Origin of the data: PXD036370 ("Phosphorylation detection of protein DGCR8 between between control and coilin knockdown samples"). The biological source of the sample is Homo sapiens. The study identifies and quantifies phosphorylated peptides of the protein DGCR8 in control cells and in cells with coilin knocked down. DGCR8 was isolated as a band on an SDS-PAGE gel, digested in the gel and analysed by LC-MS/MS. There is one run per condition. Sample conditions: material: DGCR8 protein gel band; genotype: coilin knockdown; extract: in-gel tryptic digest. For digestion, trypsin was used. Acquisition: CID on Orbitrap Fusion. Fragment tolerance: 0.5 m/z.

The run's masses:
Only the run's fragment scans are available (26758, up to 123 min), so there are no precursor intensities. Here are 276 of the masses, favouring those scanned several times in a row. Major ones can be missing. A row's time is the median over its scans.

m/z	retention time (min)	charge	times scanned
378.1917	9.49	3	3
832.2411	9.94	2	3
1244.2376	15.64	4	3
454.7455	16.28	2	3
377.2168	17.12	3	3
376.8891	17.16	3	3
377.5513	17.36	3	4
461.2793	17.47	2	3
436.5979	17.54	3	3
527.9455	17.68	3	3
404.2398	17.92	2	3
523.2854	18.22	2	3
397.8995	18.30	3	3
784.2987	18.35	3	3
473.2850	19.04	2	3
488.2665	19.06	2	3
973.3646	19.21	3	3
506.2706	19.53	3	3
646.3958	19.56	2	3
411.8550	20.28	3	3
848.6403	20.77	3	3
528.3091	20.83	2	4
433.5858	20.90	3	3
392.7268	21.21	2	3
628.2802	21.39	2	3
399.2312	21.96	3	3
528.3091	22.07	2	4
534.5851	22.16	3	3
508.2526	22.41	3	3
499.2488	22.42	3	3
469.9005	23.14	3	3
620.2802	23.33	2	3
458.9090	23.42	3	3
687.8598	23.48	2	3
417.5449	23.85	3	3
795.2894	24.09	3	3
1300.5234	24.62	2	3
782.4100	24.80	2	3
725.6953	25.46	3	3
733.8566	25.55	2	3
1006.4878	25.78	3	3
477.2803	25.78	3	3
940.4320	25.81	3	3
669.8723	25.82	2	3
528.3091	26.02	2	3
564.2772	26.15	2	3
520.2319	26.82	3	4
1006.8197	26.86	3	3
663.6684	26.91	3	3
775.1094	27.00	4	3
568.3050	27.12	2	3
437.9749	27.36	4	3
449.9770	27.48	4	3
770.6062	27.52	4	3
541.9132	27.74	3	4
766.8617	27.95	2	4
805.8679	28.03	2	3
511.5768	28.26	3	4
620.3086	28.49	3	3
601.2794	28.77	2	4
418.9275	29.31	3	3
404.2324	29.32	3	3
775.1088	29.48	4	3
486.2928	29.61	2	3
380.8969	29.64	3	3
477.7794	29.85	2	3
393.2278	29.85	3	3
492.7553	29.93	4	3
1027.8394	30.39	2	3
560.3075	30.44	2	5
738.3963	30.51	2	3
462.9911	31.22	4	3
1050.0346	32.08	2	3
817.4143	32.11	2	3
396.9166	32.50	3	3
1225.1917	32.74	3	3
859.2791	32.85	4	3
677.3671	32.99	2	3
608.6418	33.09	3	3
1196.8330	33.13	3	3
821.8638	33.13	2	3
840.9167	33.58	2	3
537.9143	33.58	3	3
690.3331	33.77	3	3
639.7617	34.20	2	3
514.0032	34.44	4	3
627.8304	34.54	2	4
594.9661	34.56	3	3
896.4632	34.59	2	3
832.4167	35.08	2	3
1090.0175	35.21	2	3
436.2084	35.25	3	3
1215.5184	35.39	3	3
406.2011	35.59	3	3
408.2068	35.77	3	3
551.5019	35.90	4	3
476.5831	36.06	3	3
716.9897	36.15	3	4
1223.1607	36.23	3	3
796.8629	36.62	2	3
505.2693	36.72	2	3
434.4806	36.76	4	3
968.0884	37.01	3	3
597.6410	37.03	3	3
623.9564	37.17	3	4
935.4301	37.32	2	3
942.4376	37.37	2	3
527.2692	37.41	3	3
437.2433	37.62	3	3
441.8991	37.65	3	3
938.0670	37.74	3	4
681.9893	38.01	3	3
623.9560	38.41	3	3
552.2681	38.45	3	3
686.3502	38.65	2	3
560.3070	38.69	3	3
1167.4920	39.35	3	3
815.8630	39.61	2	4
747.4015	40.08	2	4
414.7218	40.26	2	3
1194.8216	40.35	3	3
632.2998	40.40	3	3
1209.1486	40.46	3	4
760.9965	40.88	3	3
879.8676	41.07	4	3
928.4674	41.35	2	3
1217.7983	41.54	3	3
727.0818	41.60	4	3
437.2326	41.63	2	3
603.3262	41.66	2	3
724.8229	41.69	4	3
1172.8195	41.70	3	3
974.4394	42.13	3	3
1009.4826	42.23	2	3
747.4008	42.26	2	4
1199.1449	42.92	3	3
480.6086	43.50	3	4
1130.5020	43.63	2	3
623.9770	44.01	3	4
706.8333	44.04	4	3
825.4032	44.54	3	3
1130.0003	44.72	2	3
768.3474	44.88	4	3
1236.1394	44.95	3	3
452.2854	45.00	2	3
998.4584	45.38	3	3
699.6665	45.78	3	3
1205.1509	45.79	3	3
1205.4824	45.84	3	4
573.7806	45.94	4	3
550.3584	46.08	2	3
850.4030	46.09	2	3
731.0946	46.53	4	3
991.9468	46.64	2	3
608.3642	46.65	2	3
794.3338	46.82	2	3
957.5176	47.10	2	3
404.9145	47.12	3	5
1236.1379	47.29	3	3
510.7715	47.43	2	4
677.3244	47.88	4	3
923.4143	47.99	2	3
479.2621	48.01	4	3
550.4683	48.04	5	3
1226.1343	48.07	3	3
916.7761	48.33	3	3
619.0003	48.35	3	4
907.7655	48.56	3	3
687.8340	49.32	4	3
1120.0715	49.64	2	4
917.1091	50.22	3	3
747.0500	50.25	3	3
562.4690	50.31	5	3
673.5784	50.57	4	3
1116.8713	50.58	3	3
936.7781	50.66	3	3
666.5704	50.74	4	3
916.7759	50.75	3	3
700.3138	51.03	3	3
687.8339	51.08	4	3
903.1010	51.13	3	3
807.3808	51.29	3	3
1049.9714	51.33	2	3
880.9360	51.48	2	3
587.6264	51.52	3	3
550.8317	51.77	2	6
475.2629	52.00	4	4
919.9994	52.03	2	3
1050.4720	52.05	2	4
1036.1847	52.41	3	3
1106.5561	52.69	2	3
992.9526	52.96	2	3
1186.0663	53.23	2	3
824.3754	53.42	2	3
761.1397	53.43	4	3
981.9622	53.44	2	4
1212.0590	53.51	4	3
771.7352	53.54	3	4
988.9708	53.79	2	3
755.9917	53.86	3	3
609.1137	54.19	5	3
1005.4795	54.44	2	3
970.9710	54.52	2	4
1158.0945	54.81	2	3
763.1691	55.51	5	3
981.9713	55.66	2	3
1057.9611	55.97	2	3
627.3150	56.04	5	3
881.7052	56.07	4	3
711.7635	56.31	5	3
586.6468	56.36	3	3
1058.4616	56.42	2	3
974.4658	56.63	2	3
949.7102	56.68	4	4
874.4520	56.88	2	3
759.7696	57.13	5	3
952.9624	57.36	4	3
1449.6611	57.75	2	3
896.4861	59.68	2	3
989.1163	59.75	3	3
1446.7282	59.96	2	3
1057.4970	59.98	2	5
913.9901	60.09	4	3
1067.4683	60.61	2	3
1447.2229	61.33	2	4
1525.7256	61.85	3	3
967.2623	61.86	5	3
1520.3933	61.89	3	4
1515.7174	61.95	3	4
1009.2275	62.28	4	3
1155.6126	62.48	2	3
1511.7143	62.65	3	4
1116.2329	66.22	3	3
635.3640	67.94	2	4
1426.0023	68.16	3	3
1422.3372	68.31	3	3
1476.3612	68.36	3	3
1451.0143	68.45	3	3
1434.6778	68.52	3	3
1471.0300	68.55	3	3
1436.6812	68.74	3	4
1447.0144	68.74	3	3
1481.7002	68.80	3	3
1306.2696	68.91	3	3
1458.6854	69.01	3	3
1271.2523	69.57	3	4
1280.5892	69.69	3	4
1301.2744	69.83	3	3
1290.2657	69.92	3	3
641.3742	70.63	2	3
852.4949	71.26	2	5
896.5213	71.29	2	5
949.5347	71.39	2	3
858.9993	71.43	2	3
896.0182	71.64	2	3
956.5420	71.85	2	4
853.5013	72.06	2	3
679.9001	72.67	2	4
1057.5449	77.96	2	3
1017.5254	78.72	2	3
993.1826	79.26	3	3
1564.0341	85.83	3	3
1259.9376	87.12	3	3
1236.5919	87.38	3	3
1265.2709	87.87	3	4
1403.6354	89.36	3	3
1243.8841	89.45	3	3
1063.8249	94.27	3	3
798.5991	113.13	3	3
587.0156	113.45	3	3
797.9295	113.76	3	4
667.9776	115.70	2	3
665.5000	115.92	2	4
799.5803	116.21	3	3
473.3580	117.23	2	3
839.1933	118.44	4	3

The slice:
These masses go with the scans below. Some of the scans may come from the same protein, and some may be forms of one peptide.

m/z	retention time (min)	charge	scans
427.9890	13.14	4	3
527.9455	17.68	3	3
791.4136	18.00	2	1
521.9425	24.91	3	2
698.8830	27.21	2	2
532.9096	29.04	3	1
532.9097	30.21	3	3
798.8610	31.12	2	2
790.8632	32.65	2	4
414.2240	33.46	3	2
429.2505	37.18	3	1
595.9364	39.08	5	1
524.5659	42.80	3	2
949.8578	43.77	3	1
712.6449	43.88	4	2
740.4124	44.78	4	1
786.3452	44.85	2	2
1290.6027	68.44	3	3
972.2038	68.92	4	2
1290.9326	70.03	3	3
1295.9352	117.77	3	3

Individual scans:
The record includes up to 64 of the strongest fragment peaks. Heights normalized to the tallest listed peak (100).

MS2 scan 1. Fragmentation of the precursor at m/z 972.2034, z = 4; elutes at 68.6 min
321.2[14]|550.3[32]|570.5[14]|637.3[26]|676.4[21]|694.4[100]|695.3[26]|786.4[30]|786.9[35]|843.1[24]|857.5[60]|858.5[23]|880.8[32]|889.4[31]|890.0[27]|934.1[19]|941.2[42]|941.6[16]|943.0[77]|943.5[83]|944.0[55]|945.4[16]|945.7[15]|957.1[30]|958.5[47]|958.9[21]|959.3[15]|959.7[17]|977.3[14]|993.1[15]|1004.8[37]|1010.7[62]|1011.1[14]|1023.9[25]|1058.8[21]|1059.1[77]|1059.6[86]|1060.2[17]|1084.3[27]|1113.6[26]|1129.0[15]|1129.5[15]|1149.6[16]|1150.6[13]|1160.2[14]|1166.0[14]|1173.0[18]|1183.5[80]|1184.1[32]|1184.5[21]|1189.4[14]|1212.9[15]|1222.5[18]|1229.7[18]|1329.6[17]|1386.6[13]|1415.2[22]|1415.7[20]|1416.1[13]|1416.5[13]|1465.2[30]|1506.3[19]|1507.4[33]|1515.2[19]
Possible sequences:
- VRP(ox)VYNFFEC(cam)ENPSEPFGASVTIDGVTYGSGTASSK (unlikely)
- VRPVYNFFEC(cam)ENP(ox)SEPFGASVTIDGVTYGSGTASSK (unlikely)
Positional isomers that this scan does not fully resolve.
Protein: Microprocessor complex subunit DGCR8 (DGCR8, Q8WYQ5), if the peptide is right
Fragment matches for the leading candidate: 321.2 -> y3 +SSK, 550.3 -> y6 +GTA, 637.3 -> y7 +S, 694.4 -> y8 +G, 857.5 -> y9 +Y, 958.5 -> y10 +T, 1229.7 -> y13 +DGV, 786.4 -> b12²⁺, 943.0 -> b15²⁺ +PSE, 1129.0 -> b19²⁺, 1173.0 -> b20²⁺ +S, 1222.5 -> b21²⁺ +V, 1329.6 -> b23²⁺ +TI, 1386.6 -> b24²⁺ +D, 1515.2 -> b27²⁺ +GVT, 676.4 -> y8-H2O, 1506.3 -> b27-H2O²⁺, 1415.2 -> b25²⁺ or y28-H2O²⁺, 695.3 -> y8 iso1, 858.5 -> y9 iso1

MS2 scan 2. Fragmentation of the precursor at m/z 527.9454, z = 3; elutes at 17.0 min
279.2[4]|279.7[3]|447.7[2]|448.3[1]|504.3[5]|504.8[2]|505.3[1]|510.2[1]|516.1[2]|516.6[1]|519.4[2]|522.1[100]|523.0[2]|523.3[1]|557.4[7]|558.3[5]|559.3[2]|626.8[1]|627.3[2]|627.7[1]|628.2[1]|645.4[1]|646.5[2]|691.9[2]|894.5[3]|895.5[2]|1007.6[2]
Possible sequences:
- QAESERPILPAN(deam)QK (possible)
- QAESERPILPANQ(deam)K (unlikely)
Positional isomers that this scan does not fully resolve.
Protein: Microprocessor complex subunit DGCR8 (DGCR8, Q8WYQ5), if the peptide is right
Fragment matches for the leading candidate: 279.7 -> y5²⁺, 519.4 -> y9²⁺, 894.5 -> b8-NH3, 1007.6 -> b9-NH3, 522.1 -> prec-H2O³⁺

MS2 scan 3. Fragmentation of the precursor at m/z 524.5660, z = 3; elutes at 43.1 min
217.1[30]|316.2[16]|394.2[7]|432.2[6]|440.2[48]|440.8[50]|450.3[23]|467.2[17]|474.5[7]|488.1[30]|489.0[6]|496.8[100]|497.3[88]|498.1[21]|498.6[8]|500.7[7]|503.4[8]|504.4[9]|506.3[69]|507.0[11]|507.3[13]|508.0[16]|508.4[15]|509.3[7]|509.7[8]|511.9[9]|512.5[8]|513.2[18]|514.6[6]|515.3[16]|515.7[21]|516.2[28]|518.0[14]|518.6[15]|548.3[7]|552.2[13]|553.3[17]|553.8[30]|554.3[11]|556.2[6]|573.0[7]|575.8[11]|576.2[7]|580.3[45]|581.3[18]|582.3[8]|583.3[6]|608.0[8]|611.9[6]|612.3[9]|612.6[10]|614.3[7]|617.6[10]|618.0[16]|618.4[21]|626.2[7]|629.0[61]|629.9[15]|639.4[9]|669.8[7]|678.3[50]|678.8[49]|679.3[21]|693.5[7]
Possible sequences:
- SEVC(triox)ILHEYM(ox)QR (probable)
Protein: Microprocessor complex subunit DGCR8 (DGCR8, Q8WYQ5)
Fragment matches: 450.3 -> y3 +M(ox)QR, 440.2 -> y6²⁺ +HEY, 496.8 -> y7²⁺ +L, 629.0 -> y9²⁺ +C(triox)I, 678.3 -> y10²⁺ +V, 217.1 -> b2 +SE, 316.2 -> b3 +V, 467.2 -> b4 +C(triox), 580.3 -> b5 +I, 432.2 -> y3-H2O, 552.2 -> a5, 581.3 -> b5 iso1

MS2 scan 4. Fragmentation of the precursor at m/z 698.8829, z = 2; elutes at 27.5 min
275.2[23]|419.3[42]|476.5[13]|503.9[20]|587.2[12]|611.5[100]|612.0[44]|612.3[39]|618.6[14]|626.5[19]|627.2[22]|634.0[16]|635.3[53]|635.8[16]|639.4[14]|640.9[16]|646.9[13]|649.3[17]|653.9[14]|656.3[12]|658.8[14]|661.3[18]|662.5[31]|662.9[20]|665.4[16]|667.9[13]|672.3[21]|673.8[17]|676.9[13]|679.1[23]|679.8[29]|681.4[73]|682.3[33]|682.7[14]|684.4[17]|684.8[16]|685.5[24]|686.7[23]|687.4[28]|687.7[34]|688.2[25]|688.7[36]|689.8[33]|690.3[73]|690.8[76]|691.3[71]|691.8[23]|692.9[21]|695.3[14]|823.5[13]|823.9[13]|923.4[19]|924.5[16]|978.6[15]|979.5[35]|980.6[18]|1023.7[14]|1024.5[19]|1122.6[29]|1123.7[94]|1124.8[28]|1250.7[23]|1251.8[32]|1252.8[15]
Possible sequences:
- RFDFEQVTVKK (probable)
Protein: Microprocessor complex subunit DGCR8 (DGCR8, Q8WYQ5)
Fragment matches: 275.2 -> y2 +KK, 978.6 -> y8, 419.3 -> b3 +RFD, 695.3 -> b5 +FE, 823.5 -> b6 +Q, 1023.7 -> b8 +VT, 1122.6 -> b9 +V, 1250.7 -> b10 +K, 685.5 -> y6-NH3, 690.3 -> prec-H2O²⁺, 690.8 -> prec-NH3²⁺

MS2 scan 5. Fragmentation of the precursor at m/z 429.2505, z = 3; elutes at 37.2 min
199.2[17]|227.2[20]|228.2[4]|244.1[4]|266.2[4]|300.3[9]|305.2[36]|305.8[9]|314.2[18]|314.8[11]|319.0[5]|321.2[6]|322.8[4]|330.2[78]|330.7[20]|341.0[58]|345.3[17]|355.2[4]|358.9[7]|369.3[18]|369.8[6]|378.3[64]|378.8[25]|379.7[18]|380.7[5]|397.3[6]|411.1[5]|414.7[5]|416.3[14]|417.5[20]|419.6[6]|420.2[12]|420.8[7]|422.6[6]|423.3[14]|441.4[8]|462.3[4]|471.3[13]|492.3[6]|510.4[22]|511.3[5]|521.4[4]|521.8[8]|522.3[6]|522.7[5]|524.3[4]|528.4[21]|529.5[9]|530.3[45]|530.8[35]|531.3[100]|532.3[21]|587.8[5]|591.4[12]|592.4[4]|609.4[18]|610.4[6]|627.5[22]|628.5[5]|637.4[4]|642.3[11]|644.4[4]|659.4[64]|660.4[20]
Possible sequences:
- LITLSVQDAPTK (confident)
Protein: Microprocessor complex subunit DGCR8 (DGCR8, Q8WYQ5)
Fragment matches: 345.3 -> y3 +PTK, 416.3 -> y4 +A, 531.3 -> y5 +D, 659.4 -> y6 +Q, 330.2 -> y6²⁺, 530.3 -> y10²⁺, 227.2 -> b2 +LI, 441.4 -> b4 +TL, 528.4 -> b5 +S, 627.5 -> b6 +V, 314.2 -> b6²⁺, 378.3 -> b7²⁺ +Q, 642.3 -> y6-NH3, 510.4 -> b5-H2O, 609.4 -> b6-H2O, 305.2 -> b6-H2O²⁺, 369.3 -> b7-H2O²⁺, 199.2 -> a2, 300.3 -> a3, 511.3 -> b5-H2O iso1, 529.5 -> b5 iso1, 532.3 -> y5 iso1, 610.4 -> b6-H2O iso1, 628.5 -> b6 iso1, 660.4 -> y6 iso1

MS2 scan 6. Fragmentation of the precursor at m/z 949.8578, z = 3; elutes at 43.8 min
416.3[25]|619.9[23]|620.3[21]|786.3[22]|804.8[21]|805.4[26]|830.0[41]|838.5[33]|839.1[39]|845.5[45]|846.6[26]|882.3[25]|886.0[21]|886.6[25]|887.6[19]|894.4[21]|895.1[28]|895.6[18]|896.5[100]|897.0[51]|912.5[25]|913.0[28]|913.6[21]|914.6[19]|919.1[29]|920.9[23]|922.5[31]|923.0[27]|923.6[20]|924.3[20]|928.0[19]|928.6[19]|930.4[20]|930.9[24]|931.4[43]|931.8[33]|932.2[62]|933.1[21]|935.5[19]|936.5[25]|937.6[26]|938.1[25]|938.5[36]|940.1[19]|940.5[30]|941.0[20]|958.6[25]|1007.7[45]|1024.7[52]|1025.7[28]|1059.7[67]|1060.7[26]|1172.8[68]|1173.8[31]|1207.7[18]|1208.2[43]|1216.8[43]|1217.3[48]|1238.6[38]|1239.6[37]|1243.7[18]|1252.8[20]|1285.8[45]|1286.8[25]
Possible sequences:
- QAESERPILPANQKLITLSVQDAPTK (probable)
Protein: Microprocessor complex subunit DGCR8 (DGCR8, Q8WYQ5)
Fragment matches: 845.5 -> y8, 958.6 -> y9 +L, 1059.7 -> y10 +T, 1172.8 -> y11 +I, 1285.8 -> y12 +L, 912.5 -> y17²⁺, 1024.7 -> b9, 838.5 -> b15²⁺, 895.1 -> b16²⁺ +I, 886.0 -> b16-H2O²⁺, 416.3 -> b4 or y4, 1216.8 -> y22²⁺ or b22²⁺, 846.6 -> y8 iso1, 1060.7 -> y10 iso1, 1173.8 -> y11 iso1, 1286.8 -> y12 iso1

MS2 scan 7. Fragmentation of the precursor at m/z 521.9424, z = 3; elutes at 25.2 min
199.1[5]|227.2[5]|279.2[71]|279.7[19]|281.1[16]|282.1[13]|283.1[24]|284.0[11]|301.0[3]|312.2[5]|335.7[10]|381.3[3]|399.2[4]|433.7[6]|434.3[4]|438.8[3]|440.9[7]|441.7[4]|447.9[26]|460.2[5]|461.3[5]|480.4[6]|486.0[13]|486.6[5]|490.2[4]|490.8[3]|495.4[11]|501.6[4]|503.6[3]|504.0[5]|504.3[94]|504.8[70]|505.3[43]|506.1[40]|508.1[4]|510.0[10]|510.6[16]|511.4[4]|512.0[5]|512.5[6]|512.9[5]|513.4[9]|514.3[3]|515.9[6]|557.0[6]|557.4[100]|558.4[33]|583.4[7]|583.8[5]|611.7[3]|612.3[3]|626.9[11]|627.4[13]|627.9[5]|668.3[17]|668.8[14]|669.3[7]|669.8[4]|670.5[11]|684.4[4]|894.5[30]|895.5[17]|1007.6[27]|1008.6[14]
Possible sequences:
- (pyro)-QAESERPILPANQK (probable)
Protein: Microprocessor complex subunit DGCR8 (DGCR8, Q8WYQ5)
Fragment matches: 460.2 -> y4, 557.4 -> y5 +P, 279.2 -> y5²⁺, 670.5 -> y6 +L, 335.7 -> y6²⁺, 440.9 -> y8²⁺ +PI, 583.4 -> y10²⁺ +ER, 626.9 -> y11²⁺ +S, 312.2 -> b3 +(pyro)-QAE, 399.2 -> b4 +S, 684.4 -> b6 +ER, 894.5 -> b8 +PI, 447.9 -> b8²⁺, 1007.6 -> b9 +L, 504.3 -> b9²⁺, 381.3 -> b4-H2O, 495.4 -> b9-H2O²⁺, 558.4 -> y5 iso1, 895.5 -> b8 iso1, 1008.6 -> b9 iso1

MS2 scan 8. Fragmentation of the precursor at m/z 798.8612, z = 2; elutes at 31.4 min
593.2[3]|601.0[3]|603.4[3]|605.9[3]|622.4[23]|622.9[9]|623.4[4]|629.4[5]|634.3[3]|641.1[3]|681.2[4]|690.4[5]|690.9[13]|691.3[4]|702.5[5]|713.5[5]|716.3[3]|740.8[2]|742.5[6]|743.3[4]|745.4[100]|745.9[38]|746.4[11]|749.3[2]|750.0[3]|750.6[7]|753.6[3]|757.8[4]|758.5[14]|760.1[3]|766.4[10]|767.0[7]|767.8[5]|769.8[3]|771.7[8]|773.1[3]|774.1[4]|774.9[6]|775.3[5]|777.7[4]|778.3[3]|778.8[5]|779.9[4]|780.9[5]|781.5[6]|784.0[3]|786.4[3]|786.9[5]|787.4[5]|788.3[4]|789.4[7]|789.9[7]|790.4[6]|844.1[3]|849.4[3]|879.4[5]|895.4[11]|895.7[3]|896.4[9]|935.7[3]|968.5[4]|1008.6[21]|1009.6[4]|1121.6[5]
Possible sequences:
- SEVC(cam)ILHEYM(diox)QR (probable)
Protein: Microprocessor complex subunit DGCR8 (DGCR8, Q8WYQ5)
Fragment matches: 629.4 -> y4, 758.5 -> y5 +E, 895.4 -> y6 +H, 1008.6 -> y7 +L, 1121.6 -> y8 +I, 690.9 -> y10²⁺ +VC(cam), 702.5 -> b6, 968.5 -> b8 +HE, 1009.6 -> y7 iso1

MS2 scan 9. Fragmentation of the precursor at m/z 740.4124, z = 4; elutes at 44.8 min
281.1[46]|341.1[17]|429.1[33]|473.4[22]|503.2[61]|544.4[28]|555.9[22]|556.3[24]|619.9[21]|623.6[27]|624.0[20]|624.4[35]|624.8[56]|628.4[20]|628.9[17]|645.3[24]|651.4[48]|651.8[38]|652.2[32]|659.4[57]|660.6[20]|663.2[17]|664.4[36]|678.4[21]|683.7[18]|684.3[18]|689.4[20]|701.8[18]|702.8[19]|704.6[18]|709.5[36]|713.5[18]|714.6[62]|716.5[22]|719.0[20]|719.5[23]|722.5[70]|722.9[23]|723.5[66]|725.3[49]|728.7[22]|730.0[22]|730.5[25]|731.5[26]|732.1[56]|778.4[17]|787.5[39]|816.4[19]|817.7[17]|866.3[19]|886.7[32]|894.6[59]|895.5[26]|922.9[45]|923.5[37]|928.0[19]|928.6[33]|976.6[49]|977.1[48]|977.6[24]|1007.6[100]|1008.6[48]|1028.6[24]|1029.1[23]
Relative to scan 7, this peptide measures about 1394.82 Da heavier. The peaks in common include scan 7's b6, b8 and b9. Moved by the same mass, divided by the ion's charge: scan 7's y5²⁺ to 976.6 (y18²⁺ here).
Possible sequences:
- (pyro)-QAESERPILPANQKLITLSVQDAPTKK (confident)
Protein: Microprocessor complex subunit DGCR8 (DGCR8, Q8WYQ5)
Fragment matches: 473.4 -> y4, 544.4 -> y5 +A, 659.4 -> y6 +D, 787.5 -> y7 +Q, 976.6 -> y18²⁺, 651.8 -> y18³⁺, 689.4 -> y19³⁺ +L, 684.3 -> b6, 894.6 -> b8 +PI, 1007.6 -> b9 +L, 709.5 -> b13²⁺, 886.7 -> y8 or b16²⁺, 928.0 -> y17²⁺ or b17-H2O²⁺, 895.5 -> b8 iso1, 1008.6 -> b9 iso1

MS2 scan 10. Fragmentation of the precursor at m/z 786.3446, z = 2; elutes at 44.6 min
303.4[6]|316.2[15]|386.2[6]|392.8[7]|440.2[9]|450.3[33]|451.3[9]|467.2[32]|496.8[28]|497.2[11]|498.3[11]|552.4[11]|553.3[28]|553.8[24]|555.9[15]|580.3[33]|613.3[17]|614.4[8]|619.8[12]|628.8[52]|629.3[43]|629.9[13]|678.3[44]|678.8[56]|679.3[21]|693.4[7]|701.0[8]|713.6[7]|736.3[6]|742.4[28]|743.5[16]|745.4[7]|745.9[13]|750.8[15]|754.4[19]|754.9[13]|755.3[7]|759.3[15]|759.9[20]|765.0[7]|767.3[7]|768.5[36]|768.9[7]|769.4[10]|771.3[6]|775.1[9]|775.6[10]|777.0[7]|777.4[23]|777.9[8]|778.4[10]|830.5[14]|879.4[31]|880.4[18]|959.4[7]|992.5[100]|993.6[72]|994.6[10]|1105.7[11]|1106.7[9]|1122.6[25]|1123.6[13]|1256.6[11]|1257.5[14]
Same neutral mass as scan 3, in a different charge state. The peaks in common include that scan's b3, b4, b5, y3, y6²⁺, y7²⁺, y9²⁺ and y10²⁺.
Possible sequences:
- SEVC(triox)ILHEYM(ox)QR (probable)
Protein: Microprocessor complex subunit DGCR8 (DGCR8, Q8WYQ5)
Fragment matches: 303.4 -> y2 +QR, 450.3 -> y3 +M(ox), 613.3 -> y4 +Y, 742.4 -> y5 +E, 879.4 -> y6 +H, 440.2 -> y6²⁺, 992.5 -> y7 +L, 496.8 -> y7²⁺, 1105.7 -> y8 +I, 1256.6 -> y9 +C(triox), 628.8 -> y9²⁺, 678.8 -> y10²⁺ +V, 316.2 -> b3 +SEV, 467.2 -> b4 +C(triox), 580.3 -> b5 +I, 693.4 -> b6 +L, 830.5 -> b7 +H, 959.4 -> b8 +E, 1122.6 -> b9 +Y, 552.4 -> a5, 777.4 -> prec-H2O²⁺, 451.3 -> y3 iso1, 614.4 -> y4 iso1, 743.5 -> y5 iso1, 880.4 -> y6 iso1, 993.6 -> y7 iso1, 1106.7 -> y8 iso1, 1123.6 -> b9 iso1

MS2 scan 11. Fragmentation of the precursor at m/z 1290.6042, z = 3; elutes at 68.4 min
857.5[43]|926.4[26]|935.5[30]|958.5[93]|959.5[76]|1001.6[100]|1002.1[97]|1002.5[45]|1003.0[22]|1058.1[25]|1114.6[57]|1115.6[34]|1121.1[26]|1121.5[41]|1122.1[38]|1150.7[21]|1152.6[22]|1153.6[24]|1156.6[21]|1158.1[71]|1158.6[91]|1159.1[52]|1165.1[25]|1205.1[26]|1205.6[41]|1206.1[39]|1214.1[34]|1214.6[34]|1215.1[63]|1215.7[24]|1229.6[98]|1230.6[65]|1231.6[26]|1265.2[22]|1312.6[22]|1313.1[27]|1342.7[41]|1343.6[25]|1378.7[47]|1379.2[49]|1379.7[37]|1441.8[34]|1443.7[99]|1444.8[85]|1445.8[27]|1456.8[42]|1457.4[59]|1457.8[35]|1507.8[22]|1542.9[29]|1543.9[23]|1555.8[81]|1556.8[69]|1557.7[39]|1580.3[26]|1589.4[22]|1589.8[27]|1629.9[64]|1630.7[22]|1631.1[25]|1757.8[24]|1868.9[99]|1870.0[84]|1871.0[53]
Possible sequences:
- VRPVYNFFEC(cam)ENPSEPFGASVTIDGVTYGSGTASSK (probable)
Protein: Microprocessor complex subunit DGCR8 (DGCR8, Q8WYQ5)
Fragment matches: 857.5 -> y9, 958.5 -> y10 +T, 1114.6 -> y12 +GV, 1229.6 -> y13 +D, 1342.7 -> y14 +I, 1443.7 -> y15 +T, 1542.9 -> y16 +V, 1629.9 -> y17 +S, 1757.8 -> y19 +GA, 1001.6 -> y21²⁺ +PF, 1158.1 -> y24²⁺ +PSE, 1215.1 -> y25²⁺ +N, 1152.6 -> b9, 1312.6 -> b10 +C(cam), 1441.8 -> b11 +E, 1555.8 -> b12 +N, 1868.9 -> b15 +PSE, 1121.1 -> b19²⁺, 1214.1 -> b21²⁺ +SV, 1378.7 -> b24²⁺ +TID, 1456.8 -> b26²⁺ +GV, 1205.1 -> b21-H2O²⁺, 1115.6 -> y12 iso1, 1230.6 -> y13 iso1, 1343.6 -> y14 iso1, 1444.8 -> y15 iso1, 1543.9 -> y16 iso1, 1556.8 -> b12 iso1, 1630.7 -> y17 iso1, 1870.0 -> b15 iso1

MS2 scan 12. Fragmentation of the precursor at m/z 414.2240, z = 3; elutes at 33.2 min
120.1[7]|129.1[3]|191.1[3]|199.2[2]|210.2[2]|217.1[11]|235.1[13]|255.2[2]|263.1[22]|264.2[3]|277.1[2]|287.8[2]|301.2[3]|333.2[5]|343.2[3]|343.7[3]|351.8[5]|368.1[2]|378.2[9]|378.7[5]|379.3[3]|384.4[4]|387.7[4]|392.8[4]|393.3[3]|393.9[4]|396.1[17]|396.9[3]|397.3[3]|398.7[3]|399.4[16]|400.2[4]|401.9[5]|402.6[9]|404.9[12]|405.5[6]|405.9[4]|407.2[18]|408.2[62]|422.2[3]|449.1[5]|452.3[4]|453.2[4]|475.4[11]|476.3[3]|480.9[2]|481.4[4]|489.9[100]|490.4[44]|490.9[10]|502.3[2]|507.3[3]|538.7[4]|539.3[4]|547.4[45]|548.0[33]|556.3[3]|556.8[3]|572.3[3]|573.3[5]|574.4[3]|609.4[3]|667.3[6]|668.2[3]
Possible sequences:
- FDFEQVTVKK (confident)
Protein: Microprocessor complex subunit DGCR8 (DGCR8, Q8WYQ5)
Fragment matches: 475.4 -> y4, 489.9 -> y8²⁺, 547.4 -> y9²⁺ +D, 263.1 -> b2 +FD, 667.3 -> b5 +FEQ, 548.0 -> b9²⁺, 407.2 -> y7-H2O²⁺, 235.1 -> a2 or y6³⁺, 408.2 -> prec-H2O³⁺, 476.3 -> y4 iso1, 668.2 -> b5 iso1

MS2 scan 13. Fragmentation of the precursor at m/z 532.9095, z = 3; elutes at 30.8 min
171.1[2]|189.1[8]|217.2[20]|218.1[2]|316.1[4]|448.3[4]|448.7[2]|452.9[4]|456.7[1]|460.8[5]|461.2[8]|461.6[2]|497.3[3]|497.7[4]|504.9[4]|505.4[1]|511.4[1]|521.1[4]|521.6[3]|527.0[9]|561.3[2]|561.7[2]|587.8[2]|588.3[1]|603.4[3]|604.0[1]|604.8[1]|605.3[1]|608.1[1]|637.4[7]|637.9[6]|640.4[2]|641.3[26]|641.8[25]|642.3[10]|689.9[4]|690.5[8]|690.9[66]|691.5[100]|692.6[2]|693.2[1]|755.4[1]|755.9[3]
Against scan 3, the neutral mass is about 25.03 Da heavier. The peaks in common include that scan's b2 and b3. Moved by the same mass, divided by the ion's charge: that scan's y9²⁺ to 641.3, y10²⁺ to 690.9.
Possible sequences:
- SEVC(cam)ILHEYM(diox)QR (probable)
Protein: Microprocessor complex subunit DGCR8 (DGCR8, Q8WYQ5)
Fragment matches: 504.9 -> y7²⁺, 641.3 -> y9²⁺ +C(cam)I, 690.9 -> y10²⁺ +V, 217.2 -> b2 +SE, 316.1 -> b3 +V, 189.1 -> a2, 527.0 -> prec-H2O³⁺

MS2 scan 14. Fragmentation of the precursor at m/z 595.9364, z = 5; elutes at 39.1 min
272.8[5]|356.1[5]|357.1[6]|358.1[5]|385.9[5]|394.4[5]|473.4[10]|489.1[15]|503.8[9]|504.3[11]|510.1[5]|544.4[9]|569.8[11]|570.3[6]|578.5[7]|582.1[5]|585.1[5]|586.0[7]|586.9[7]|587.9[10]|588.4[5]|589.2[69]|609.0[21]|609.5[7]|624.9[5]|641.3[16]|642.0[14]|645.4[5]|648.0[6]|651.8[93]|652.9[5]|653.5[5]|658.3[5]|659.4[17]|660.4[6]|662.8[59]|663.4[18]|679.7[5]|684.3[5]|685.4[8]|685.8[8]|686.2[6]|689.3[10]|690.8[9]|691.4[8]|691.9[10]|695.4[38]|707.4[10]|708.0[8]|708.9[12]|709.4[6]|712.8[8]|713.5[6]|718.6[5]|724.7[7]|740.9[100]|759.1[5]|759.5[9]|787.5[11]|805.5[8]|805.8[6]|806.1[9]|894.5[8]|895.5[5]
Against scan 9, the neutral mass is about 17.03 Da heavier. Recurring here: that scan's y4, y5, y6, y7, y18³⁺ and y19³⁺.
Possible sequences:
- QAESERPILPANQKLITLSVQDAPTKK (probable)
Protein: Microprocessor complex subunit DGCR8 (DGCR8, Q8WYQ5)
Fragment matches: 473.4 -> y4, 544.4 -> y5 +A, 659.4 -> y6 +D, 787.5 -> y7 +Q, 707.4 -> y13²⁺, 651.8 -> y18³⁺, 689.3 -> y19³⁺ +L, 759.5 -> y21³⁺ +PI, 894.5 -> b8-NH3, 660.4 -> y6 iso1, 895.5 -> b8-NH3 iso1

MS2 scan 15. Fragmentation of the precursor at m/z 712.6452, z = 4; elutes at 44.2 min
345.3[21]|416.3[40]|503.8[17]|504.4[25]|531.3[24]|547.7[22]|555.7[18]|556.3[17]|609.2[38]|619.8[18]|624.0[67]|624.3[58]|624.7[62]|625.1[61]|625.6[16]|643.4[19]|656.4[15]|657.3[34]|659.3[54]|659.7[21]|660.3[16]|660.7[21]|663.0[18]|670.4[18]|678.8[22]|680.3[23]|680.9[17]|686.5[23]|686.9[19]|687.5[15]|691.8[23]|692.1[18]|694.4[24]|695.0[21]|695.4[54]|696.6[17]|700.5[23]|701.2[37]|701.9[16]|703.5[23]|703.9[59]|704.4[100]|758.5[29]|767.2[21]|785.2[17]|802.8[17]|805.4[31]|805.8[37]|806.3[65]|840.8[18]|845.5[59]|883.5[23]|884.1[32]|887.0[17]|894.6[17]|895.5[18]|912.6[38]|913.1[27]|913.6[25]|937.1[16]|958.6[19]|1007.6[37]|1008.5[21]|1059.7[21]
The same neutral mass as scan 6, at another charge and at about the same time. Shared peaks include that scan's y8, y9, y10 and y17²⁺.
Possible sequences:
- QAESERPILPANQKLITLSVQDAPTK (confident)
Protein: Microprocessor complex subunit DGCR8 (DGCR8, Q8WYQ5)
Fragment matches: 345.3 -> y3 +PTK, 416.3 -> y4 +A, 531.3 -> y5 +D, 659.3 -> y6 +Q, 758.5 -> y7 +V, 845.5 -> y8 +S, 958.6 -> y9 +L, 1059.7 -> y10 +T, 643.4 -> y12²⁺ +LI, 912.6 -> y17²⁺, 1007.6 -> b9-NH3, 883.5 -> a8 or y24³⁺, 1008.5 -> b9-NH3 iso1

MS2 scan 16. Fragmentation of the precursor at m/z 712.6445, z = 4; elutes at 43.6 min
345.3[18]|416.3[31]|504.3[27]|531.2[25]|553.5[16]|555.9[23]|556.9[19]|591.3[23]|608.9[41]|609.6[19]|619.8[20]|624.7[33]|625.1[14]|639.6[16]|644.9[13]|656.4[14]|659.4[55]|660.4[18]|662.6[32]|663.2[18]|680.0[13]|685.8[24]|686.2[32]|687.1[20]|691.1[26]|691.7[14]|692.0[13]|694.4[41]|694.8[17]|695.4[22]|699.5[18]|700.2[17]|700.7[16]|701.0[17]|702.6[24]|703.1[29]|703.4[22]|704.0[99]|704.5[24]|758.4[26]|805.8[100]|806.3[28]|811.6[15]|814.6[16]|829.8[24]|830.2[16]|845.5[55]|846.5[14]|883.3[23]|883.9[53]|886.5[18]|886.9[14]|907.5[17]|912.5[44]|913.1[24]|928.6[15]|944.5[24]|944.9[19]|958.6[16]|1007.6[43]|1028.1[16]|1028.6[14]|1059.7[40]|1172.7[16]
Same neutral mass as scan 6, at another charge and at about the same time. The peaks in common include that scan's y8, y9, y10, y11 and y17²⁺.
Possible sequences:
- QAESERPILPANQKLITLSVQDAPTK (confident)
Protein: Microprocessor complex subunit DGCR8 (DGCR8, Q8WYQ5)
Fragment matches: 345.3 -> y3 +PTK, 416.3 -> y4 +A, 531.2 -> y5 +D, 659.4 -> y6 +Q, 758.4 -> y7 +V, 845.5 -> y8 +S, 958.6 -> y9 +L, 1059.7 -> y10 +T, 1172.7 -> y11 +I, 912.5 -> y17²⁺, 608.9 -> y17³⁺, 883.9 -> y24³⁺, 907.5 -> y25³⁺ +A, 1007.6 -> b9-NH3, 660.4 -> y6 iso1, 846.5 -> y8 iso1

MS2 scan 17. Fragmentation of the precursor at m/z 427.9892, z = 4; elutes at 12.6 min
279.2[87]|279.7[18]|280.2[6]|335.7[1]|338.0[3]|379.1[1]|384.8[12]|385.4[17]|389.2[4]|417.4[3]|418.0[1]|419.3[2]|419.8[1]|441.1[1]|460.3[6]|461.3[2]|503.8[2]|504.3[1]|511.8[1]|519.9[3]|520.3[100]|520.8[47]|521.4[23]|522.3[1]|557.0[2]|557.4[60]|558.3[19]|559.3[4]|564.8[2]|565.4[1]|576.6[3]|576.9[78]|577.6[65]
Relative to scan 7, this peptide measures about 145.12 Da heavier. Recurring here: scan 7's y4, y5 and y5²⁺. Moved by the same mass, divided by the ion's charge: scan 7's b8²⁺ to 520.3 (b9²⁺ here), b9²⁺ to 576.9 (b10²⁺ here).
Possible sequences:
- KQAESERPILPANQK (confident)
Protein: Microprocessor complex subunit DGCR8 (DGCR8, Q8WYQ5)
Fragment matches: 389.2 -> y3 +NQK, 460.3 -> y4 +A, 557.4 -> y5 +P, 279.2 -> y5²⁺, 520.3 -> b9²⁺, 576.9 -> b10²⁺ +L, 461.3 -> y4 iso1, 558.3 -> y5 iso1

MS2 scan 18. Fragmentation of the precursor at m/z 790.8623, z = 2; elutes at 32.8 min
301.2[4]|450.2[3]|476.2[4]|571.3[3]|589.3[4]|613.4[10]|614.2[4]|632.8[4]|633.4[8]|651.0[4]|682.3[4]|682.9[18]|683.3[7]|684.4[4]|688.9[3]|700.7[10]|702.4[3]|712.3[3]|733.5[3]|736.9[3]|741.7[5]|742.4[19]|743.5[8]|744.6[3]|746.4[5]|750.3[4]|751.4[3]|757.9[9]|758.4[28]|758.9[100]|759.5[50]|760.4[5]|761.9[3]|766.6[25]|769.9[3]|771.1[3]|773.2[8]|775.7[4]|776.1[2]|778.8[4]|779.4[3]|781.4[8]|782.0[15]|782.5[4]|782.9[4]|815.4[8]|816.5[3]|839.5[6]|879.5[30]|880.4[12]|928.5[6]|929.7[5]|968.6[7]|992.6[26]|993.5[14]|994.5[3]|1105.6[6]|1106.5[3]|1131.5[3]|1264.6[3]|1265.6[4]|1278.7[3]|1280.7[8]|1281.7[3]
Against scan 3, this peptide measures about 9.03 Da heavier. Shared peaks include that scan's y3. Shifted by that mass, divided by the ion's charge: that scan's b4 to 476.2, b5 to 589.3, y9²⁺ to 633.4, y10²⁺ to 682.9.
Possible sequences:
- SEVC(cam)ILHEYM(ox)QR (confident)
Protein: Microprocessor complex subunit DGCR8 (DGCR8, Q8WYQ5)
Fragment matches: 450.2 -> y3 +M(ox)QR, 613.4 -> y4 +Y, 742.4 -> y5 +E, 879.5 -> y6 +H, 992.6 -> y7 +L, 1105.6 -> y8 +I, 1265.6 -> y9 +C(cam), 633.4 -> y9²⁺, 682.9 -> y10²⁺ +V, 476.2 -> b4, 589.3 -> b5 +I, 702.4 -> b6 +L, 839.5 -> b7 +H, 968.6 -> b8 +E, 1131.5 -> b9 +Y, 1278.7 -> b10 +M(ox), 571.3 -> b5-H2O, 782.0 -> prec-H2O²⁺, 614.2 -> y4 iso1, 743.5 -> y5 iso1, 880.4 -> y6 iso1, 993.5 -> y7 iso1, 1106.5 -> y8 iso1

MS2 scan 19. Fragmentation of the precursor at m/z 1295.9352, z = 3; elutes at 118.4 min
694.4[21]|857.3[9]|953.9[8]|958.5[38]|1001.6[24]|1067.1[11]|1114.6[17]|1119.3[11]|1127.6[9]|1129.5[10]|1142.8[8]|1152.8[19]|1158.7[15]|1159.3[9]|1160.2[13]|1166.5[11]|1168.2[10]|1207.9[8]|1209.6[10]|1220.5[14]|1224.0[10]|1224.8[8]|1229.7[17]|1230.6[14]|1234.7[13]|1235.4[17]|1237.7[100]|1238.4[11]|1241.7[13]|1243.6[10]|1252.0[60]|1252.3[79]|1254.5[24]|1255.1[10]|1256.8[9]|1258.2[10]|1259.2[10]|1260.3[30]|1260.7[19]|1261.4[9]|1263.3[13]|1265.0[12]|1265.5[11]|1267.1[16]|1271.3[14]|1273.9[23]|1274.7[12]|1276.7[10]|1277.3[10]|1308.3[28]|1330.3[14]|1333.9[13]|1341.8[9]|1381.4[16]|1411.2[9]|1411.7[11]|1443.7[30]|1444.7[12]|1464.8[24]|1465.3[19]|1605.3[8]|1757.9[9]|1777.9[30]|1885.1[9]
Possible sequences:
- VRPVYNFFEC(cam)ENP(ox)SEPFGASVTIDGVTYGSGTASSK (unlikely)
- VRP(ox)VYNFFEC(cam)ENPSEPFGASVTIDGVTYGSGTASSK (unlikely)
Positional isomers that this scan does not fully resolve.
Protein: Microprocessor complex subunit DGCR8 (DGCR8, Q8WYQ5), if the peptide is right
Fragment matches for the leading candidate: 694.4 -> y8, 857.3 -> y9 +Y, 958.5 -> y10 +T, 1114.6 -> y12 +GV, 1229.7 -> y13 +D, 1443.7 -> y15 +TI, 1757.9 -> y19, 1001.6 -> y21²⁺ +PF, 1166.5 -> y24²⁺ +P(ox)SE, 1152.8 -> b9, 1464.8 -> b26²⁺, 1885.1 -> b15 or y35-H2O²⁺, 1230.6 -> y13 iso1, 1444.7 -> y15 iso1

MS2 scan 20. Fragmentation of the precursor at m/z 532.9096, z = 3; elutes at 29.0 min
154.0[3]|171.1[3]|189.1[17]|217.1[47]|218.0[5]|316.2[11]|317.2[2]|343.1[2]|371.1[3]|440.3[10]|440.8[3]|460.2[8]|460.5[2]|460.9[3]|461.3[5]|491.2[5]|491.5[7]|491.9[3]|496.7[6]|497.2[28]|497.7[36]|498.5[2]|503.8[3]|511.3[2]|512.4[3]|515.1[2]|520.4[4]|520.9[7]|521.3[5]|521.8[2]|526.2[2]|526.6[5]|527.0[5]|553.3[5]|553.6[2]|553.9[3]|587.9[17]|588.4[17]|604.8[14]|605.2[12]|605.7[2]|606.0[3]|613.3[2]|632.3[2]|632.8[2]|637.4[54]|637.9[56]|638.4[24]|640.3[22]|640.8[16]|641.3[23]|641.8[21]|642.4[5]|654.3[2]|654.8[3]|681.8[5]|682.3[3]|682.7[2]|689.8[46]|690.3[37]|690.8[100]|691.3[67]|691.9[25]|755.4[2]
Possible sequences: unknown

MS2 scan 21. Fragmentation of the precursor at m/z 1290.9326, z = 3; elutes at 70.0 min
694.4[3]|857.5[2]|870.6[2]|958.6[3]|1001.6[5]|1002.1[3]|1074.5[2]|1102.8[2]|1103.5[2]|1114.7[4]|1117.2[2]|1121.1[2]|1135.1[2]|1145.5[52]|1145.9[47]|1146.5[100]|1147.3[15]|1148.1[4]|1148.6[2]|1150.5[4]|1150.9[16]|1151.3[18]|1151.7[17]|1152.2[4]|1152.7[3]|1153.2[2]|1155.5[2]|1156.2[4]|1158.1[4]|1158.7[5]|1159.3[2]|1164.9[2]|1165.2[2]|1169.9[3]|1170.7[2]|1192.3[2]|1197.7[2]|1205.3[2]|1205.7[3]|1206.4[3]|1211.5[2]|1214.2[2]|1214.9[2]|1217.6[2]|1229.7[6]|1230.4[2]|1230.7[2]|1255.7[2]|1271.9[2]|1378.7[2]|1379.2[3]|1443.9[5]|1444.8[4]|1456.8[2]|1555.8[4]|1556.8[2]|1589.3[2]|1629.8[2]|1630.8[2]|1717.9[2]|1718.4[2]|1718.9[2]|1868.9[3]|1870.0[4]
Possible sequences:
- VRPVYNFFEC(cam)EN(deam)PSEPFGASVTIDGVTYGSGTASSK (possible)
- VRPVYN(deam)FFEC(cam)ENPSEPFGASVTIDGVTYGSGTASSK (unlikely)
- VRPVYNFFEC(cam)ENPSEPFGASVTIDGVTYGSGTASSK via the M+1 peak (unlikely)
Protein: Microprocessor complex subunit DGCR8 (DGCR8, Q8WYQ5), if the peptide is right
Fragment matches for the leading candidate: 694.4 -> y8, 857.5 -> y9 +Y, 958.6 -> y10 +T, 1114.7 -> y12 +GV, 1229.7 -> y13 +D, 1443.9 -> y15 +TI, 1629.8 -> y17 +SV, 1001.6 -> y21²⁺, 1158.1 -> y24²⁺ +PSE, 1556.8 -> b12, 1870.0 -> b15 +PSE, 1379.2 -> b24²⁺, 1589.3 -> b28²⁺, 1156.2 -> b20-H2O²⁺, 1205.7 -> b21-H2O²⁺, 1444.8 -> y15 iso1, 1630.8 -> y17 iso1

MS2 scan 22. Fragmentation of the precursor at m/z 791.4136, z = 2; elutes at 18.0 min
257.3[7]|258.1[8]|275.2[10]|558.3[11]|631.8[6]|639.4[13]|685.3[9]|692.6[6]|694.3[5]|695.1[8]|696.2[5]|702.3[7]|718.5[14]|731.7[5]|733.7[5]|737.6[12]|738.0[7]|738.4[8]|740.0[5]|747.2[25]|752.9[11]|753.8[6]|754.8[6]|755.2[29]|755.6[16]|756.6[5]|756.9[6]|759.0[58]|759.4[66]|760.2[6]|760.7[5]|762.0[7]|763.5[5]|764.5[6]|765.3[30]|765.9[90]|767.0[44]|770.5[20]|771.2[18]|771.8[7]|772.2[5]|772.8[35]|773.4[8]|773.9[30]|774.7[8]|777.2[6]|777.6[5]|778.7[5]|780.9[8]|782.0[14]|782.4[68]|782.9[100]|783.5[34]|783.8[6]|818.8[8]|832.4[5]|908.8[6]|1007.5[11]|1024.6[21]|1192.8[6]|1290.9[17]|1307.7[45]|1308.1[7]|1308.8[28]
Possible sequences: unassigned

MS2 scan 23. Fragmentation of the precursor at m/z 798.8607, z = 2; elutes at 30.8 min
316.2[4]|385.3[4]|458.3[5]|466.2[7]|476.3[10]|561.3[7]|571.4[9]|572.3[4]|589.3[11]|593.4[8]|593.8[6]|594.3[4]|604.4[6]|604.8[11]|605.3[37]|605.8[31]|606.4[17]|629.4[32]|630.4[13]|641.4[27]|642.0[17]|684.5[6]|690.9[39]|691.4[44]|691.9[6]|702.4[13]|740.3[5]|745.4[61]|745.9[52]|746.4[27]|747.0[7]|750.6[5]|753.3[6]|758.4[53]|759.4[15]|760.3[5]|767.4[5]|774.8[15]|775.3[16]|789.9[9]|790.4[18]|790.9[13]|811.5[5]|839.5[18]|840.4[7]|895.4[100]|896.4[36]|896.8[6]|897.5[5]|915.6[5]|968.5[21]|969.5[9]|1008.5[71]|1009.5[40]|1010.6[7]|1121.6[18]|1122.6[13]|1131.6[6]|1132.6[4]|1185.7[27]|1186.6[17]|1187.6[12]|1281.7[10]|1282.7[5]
The same neutral mass as scan 13, in a different charge state and at about the same time. Recurring here: that scan's b3, y9²⁺ and y10²⁺.
Possible sequences:
- SEVC(cam)ILHEYM(diox)QR (probable)
Protein: Microprocessor complex subunit DGCR8 (DGCR8, Q8WYQ5)
Fragment matches: 466.2 -> y3 +M(diox)QR, 629.4 -> y4 +Y, 758.4 -> y5 +E, 895.4 -> y6 +H, 1008.5 -> y7 +L, 1121.6 -> y8 +I, 1281.7 -> y9 +C(cam), 641.4 -> y9²⁺, 690.9 -> y10²⁺ +V, 316.2 -> b3 +SEV, 476.3 -> b4 +C(cam), 589.3 -> b5 +I, 702.4 -> b6 +L, 839.5 -> b7 +H, 968.5 -> b8 +E, 1131.6 -> b9 +Y, 740.3 -> y5-H2O, 458.3 -> b4-H2O, 571.4 -> b5-H2O, 684.5 -> b6-H2O, 561.3 -> a5, 811.5 -> a7, 789.9 -> prec-H2O²⁺, 630.4 -> y4 iso1, 759.4 -> y5 iso1, 840.4 -> b7 iso1, 896.4 -> y6 iso1, 969.5 -> b8 iso1, 1009.5 -> y7 iso1, 1122.6 -> y8 iso1, 1132.6 -> b9 iso1, 1282.7 -> y9 iso1

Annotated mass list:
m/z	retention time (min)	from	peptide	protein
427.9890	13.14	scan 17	KQAESERPILPANQK	DGCR8
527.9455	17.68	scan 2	QAESERPILPAN(deam)QK (only a guess)	DGCR8, if the peptide is right
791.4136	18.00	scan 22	unlabelled	-
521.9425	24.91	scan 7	(pyro)-QAESERPILPANQK	DGCR8
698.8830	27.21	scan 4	RFDFEQVTVKK	DGCR8
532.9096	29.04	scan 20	unlabelled	-
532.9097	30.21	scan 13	SEVC(cam)ILHEYM(diox)QR	DGCR8
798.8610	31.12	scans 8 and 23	SEVC(cam)ILHEYM(diox)QR	DGCR8
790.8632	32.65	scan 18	SEVC(cam)ILHEYM(ox)QR	DGCR8
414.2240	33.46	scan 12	FDFEQVTVKK	DGCR8
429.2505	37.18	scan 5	LITLSVQDAPTK	DGCR8
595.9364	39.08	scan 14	QAESERPILPANQKLITLSVQDAPTKK	DGCR8
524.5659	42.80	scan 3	SEVC(triox)ILHEYM(ox)QR	DGCR8
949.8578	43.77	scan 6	QAESERPILPANQKLITLSVQDAPTK	DGCR8
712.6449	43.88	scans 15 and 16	QAESERPILPANQKLITLSVQDAPTK	DGCR8
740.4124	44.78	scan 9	(pyro)-QAESERPILPANQKLITLSVQDAPTKK	DGCR8
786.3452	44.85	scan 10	SEVC(triox)ILHEYM(ox)QR	DGCR8
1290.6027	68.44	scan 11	VRPVYNFFEC(cam)ENPSEPFGASVTIDGVTYGSGTASSK	DGCR8
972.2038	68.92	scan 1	VRP(ox)VYNFFEC(cam)ENPSEPFGASVTIDGVTYGSGTASSK (only a guess)	DGCR8, if the peptide is right
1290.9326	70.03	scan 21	VRPVYNFFEC(cam)EN(deam)PSEPFGASVTIDGVTYGSGTASSK (only a guess)	DGCR8, if the peptide is right
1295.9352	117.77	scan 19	VRPVYNFFEC(cam)ENP(ox)SEPFGASVTIDGVTYGSGTASSK (only a guess)	DGCR8, if the peptide is right

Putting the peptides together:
- Scans 3, 4, 5, 6, 7, 8, 9, 10, 11, 12, 13, 14, 15, 16, 17, 18 and 23: 9 peptides of Microprocessor complex subunit DGCR8 (DGCR8, Q8WYQ5). These scans cover residues 447-457, 474-501, 511-522 and 526-561 of its 773 residues. Scans 1, 2, 19 and 21 may belong here too.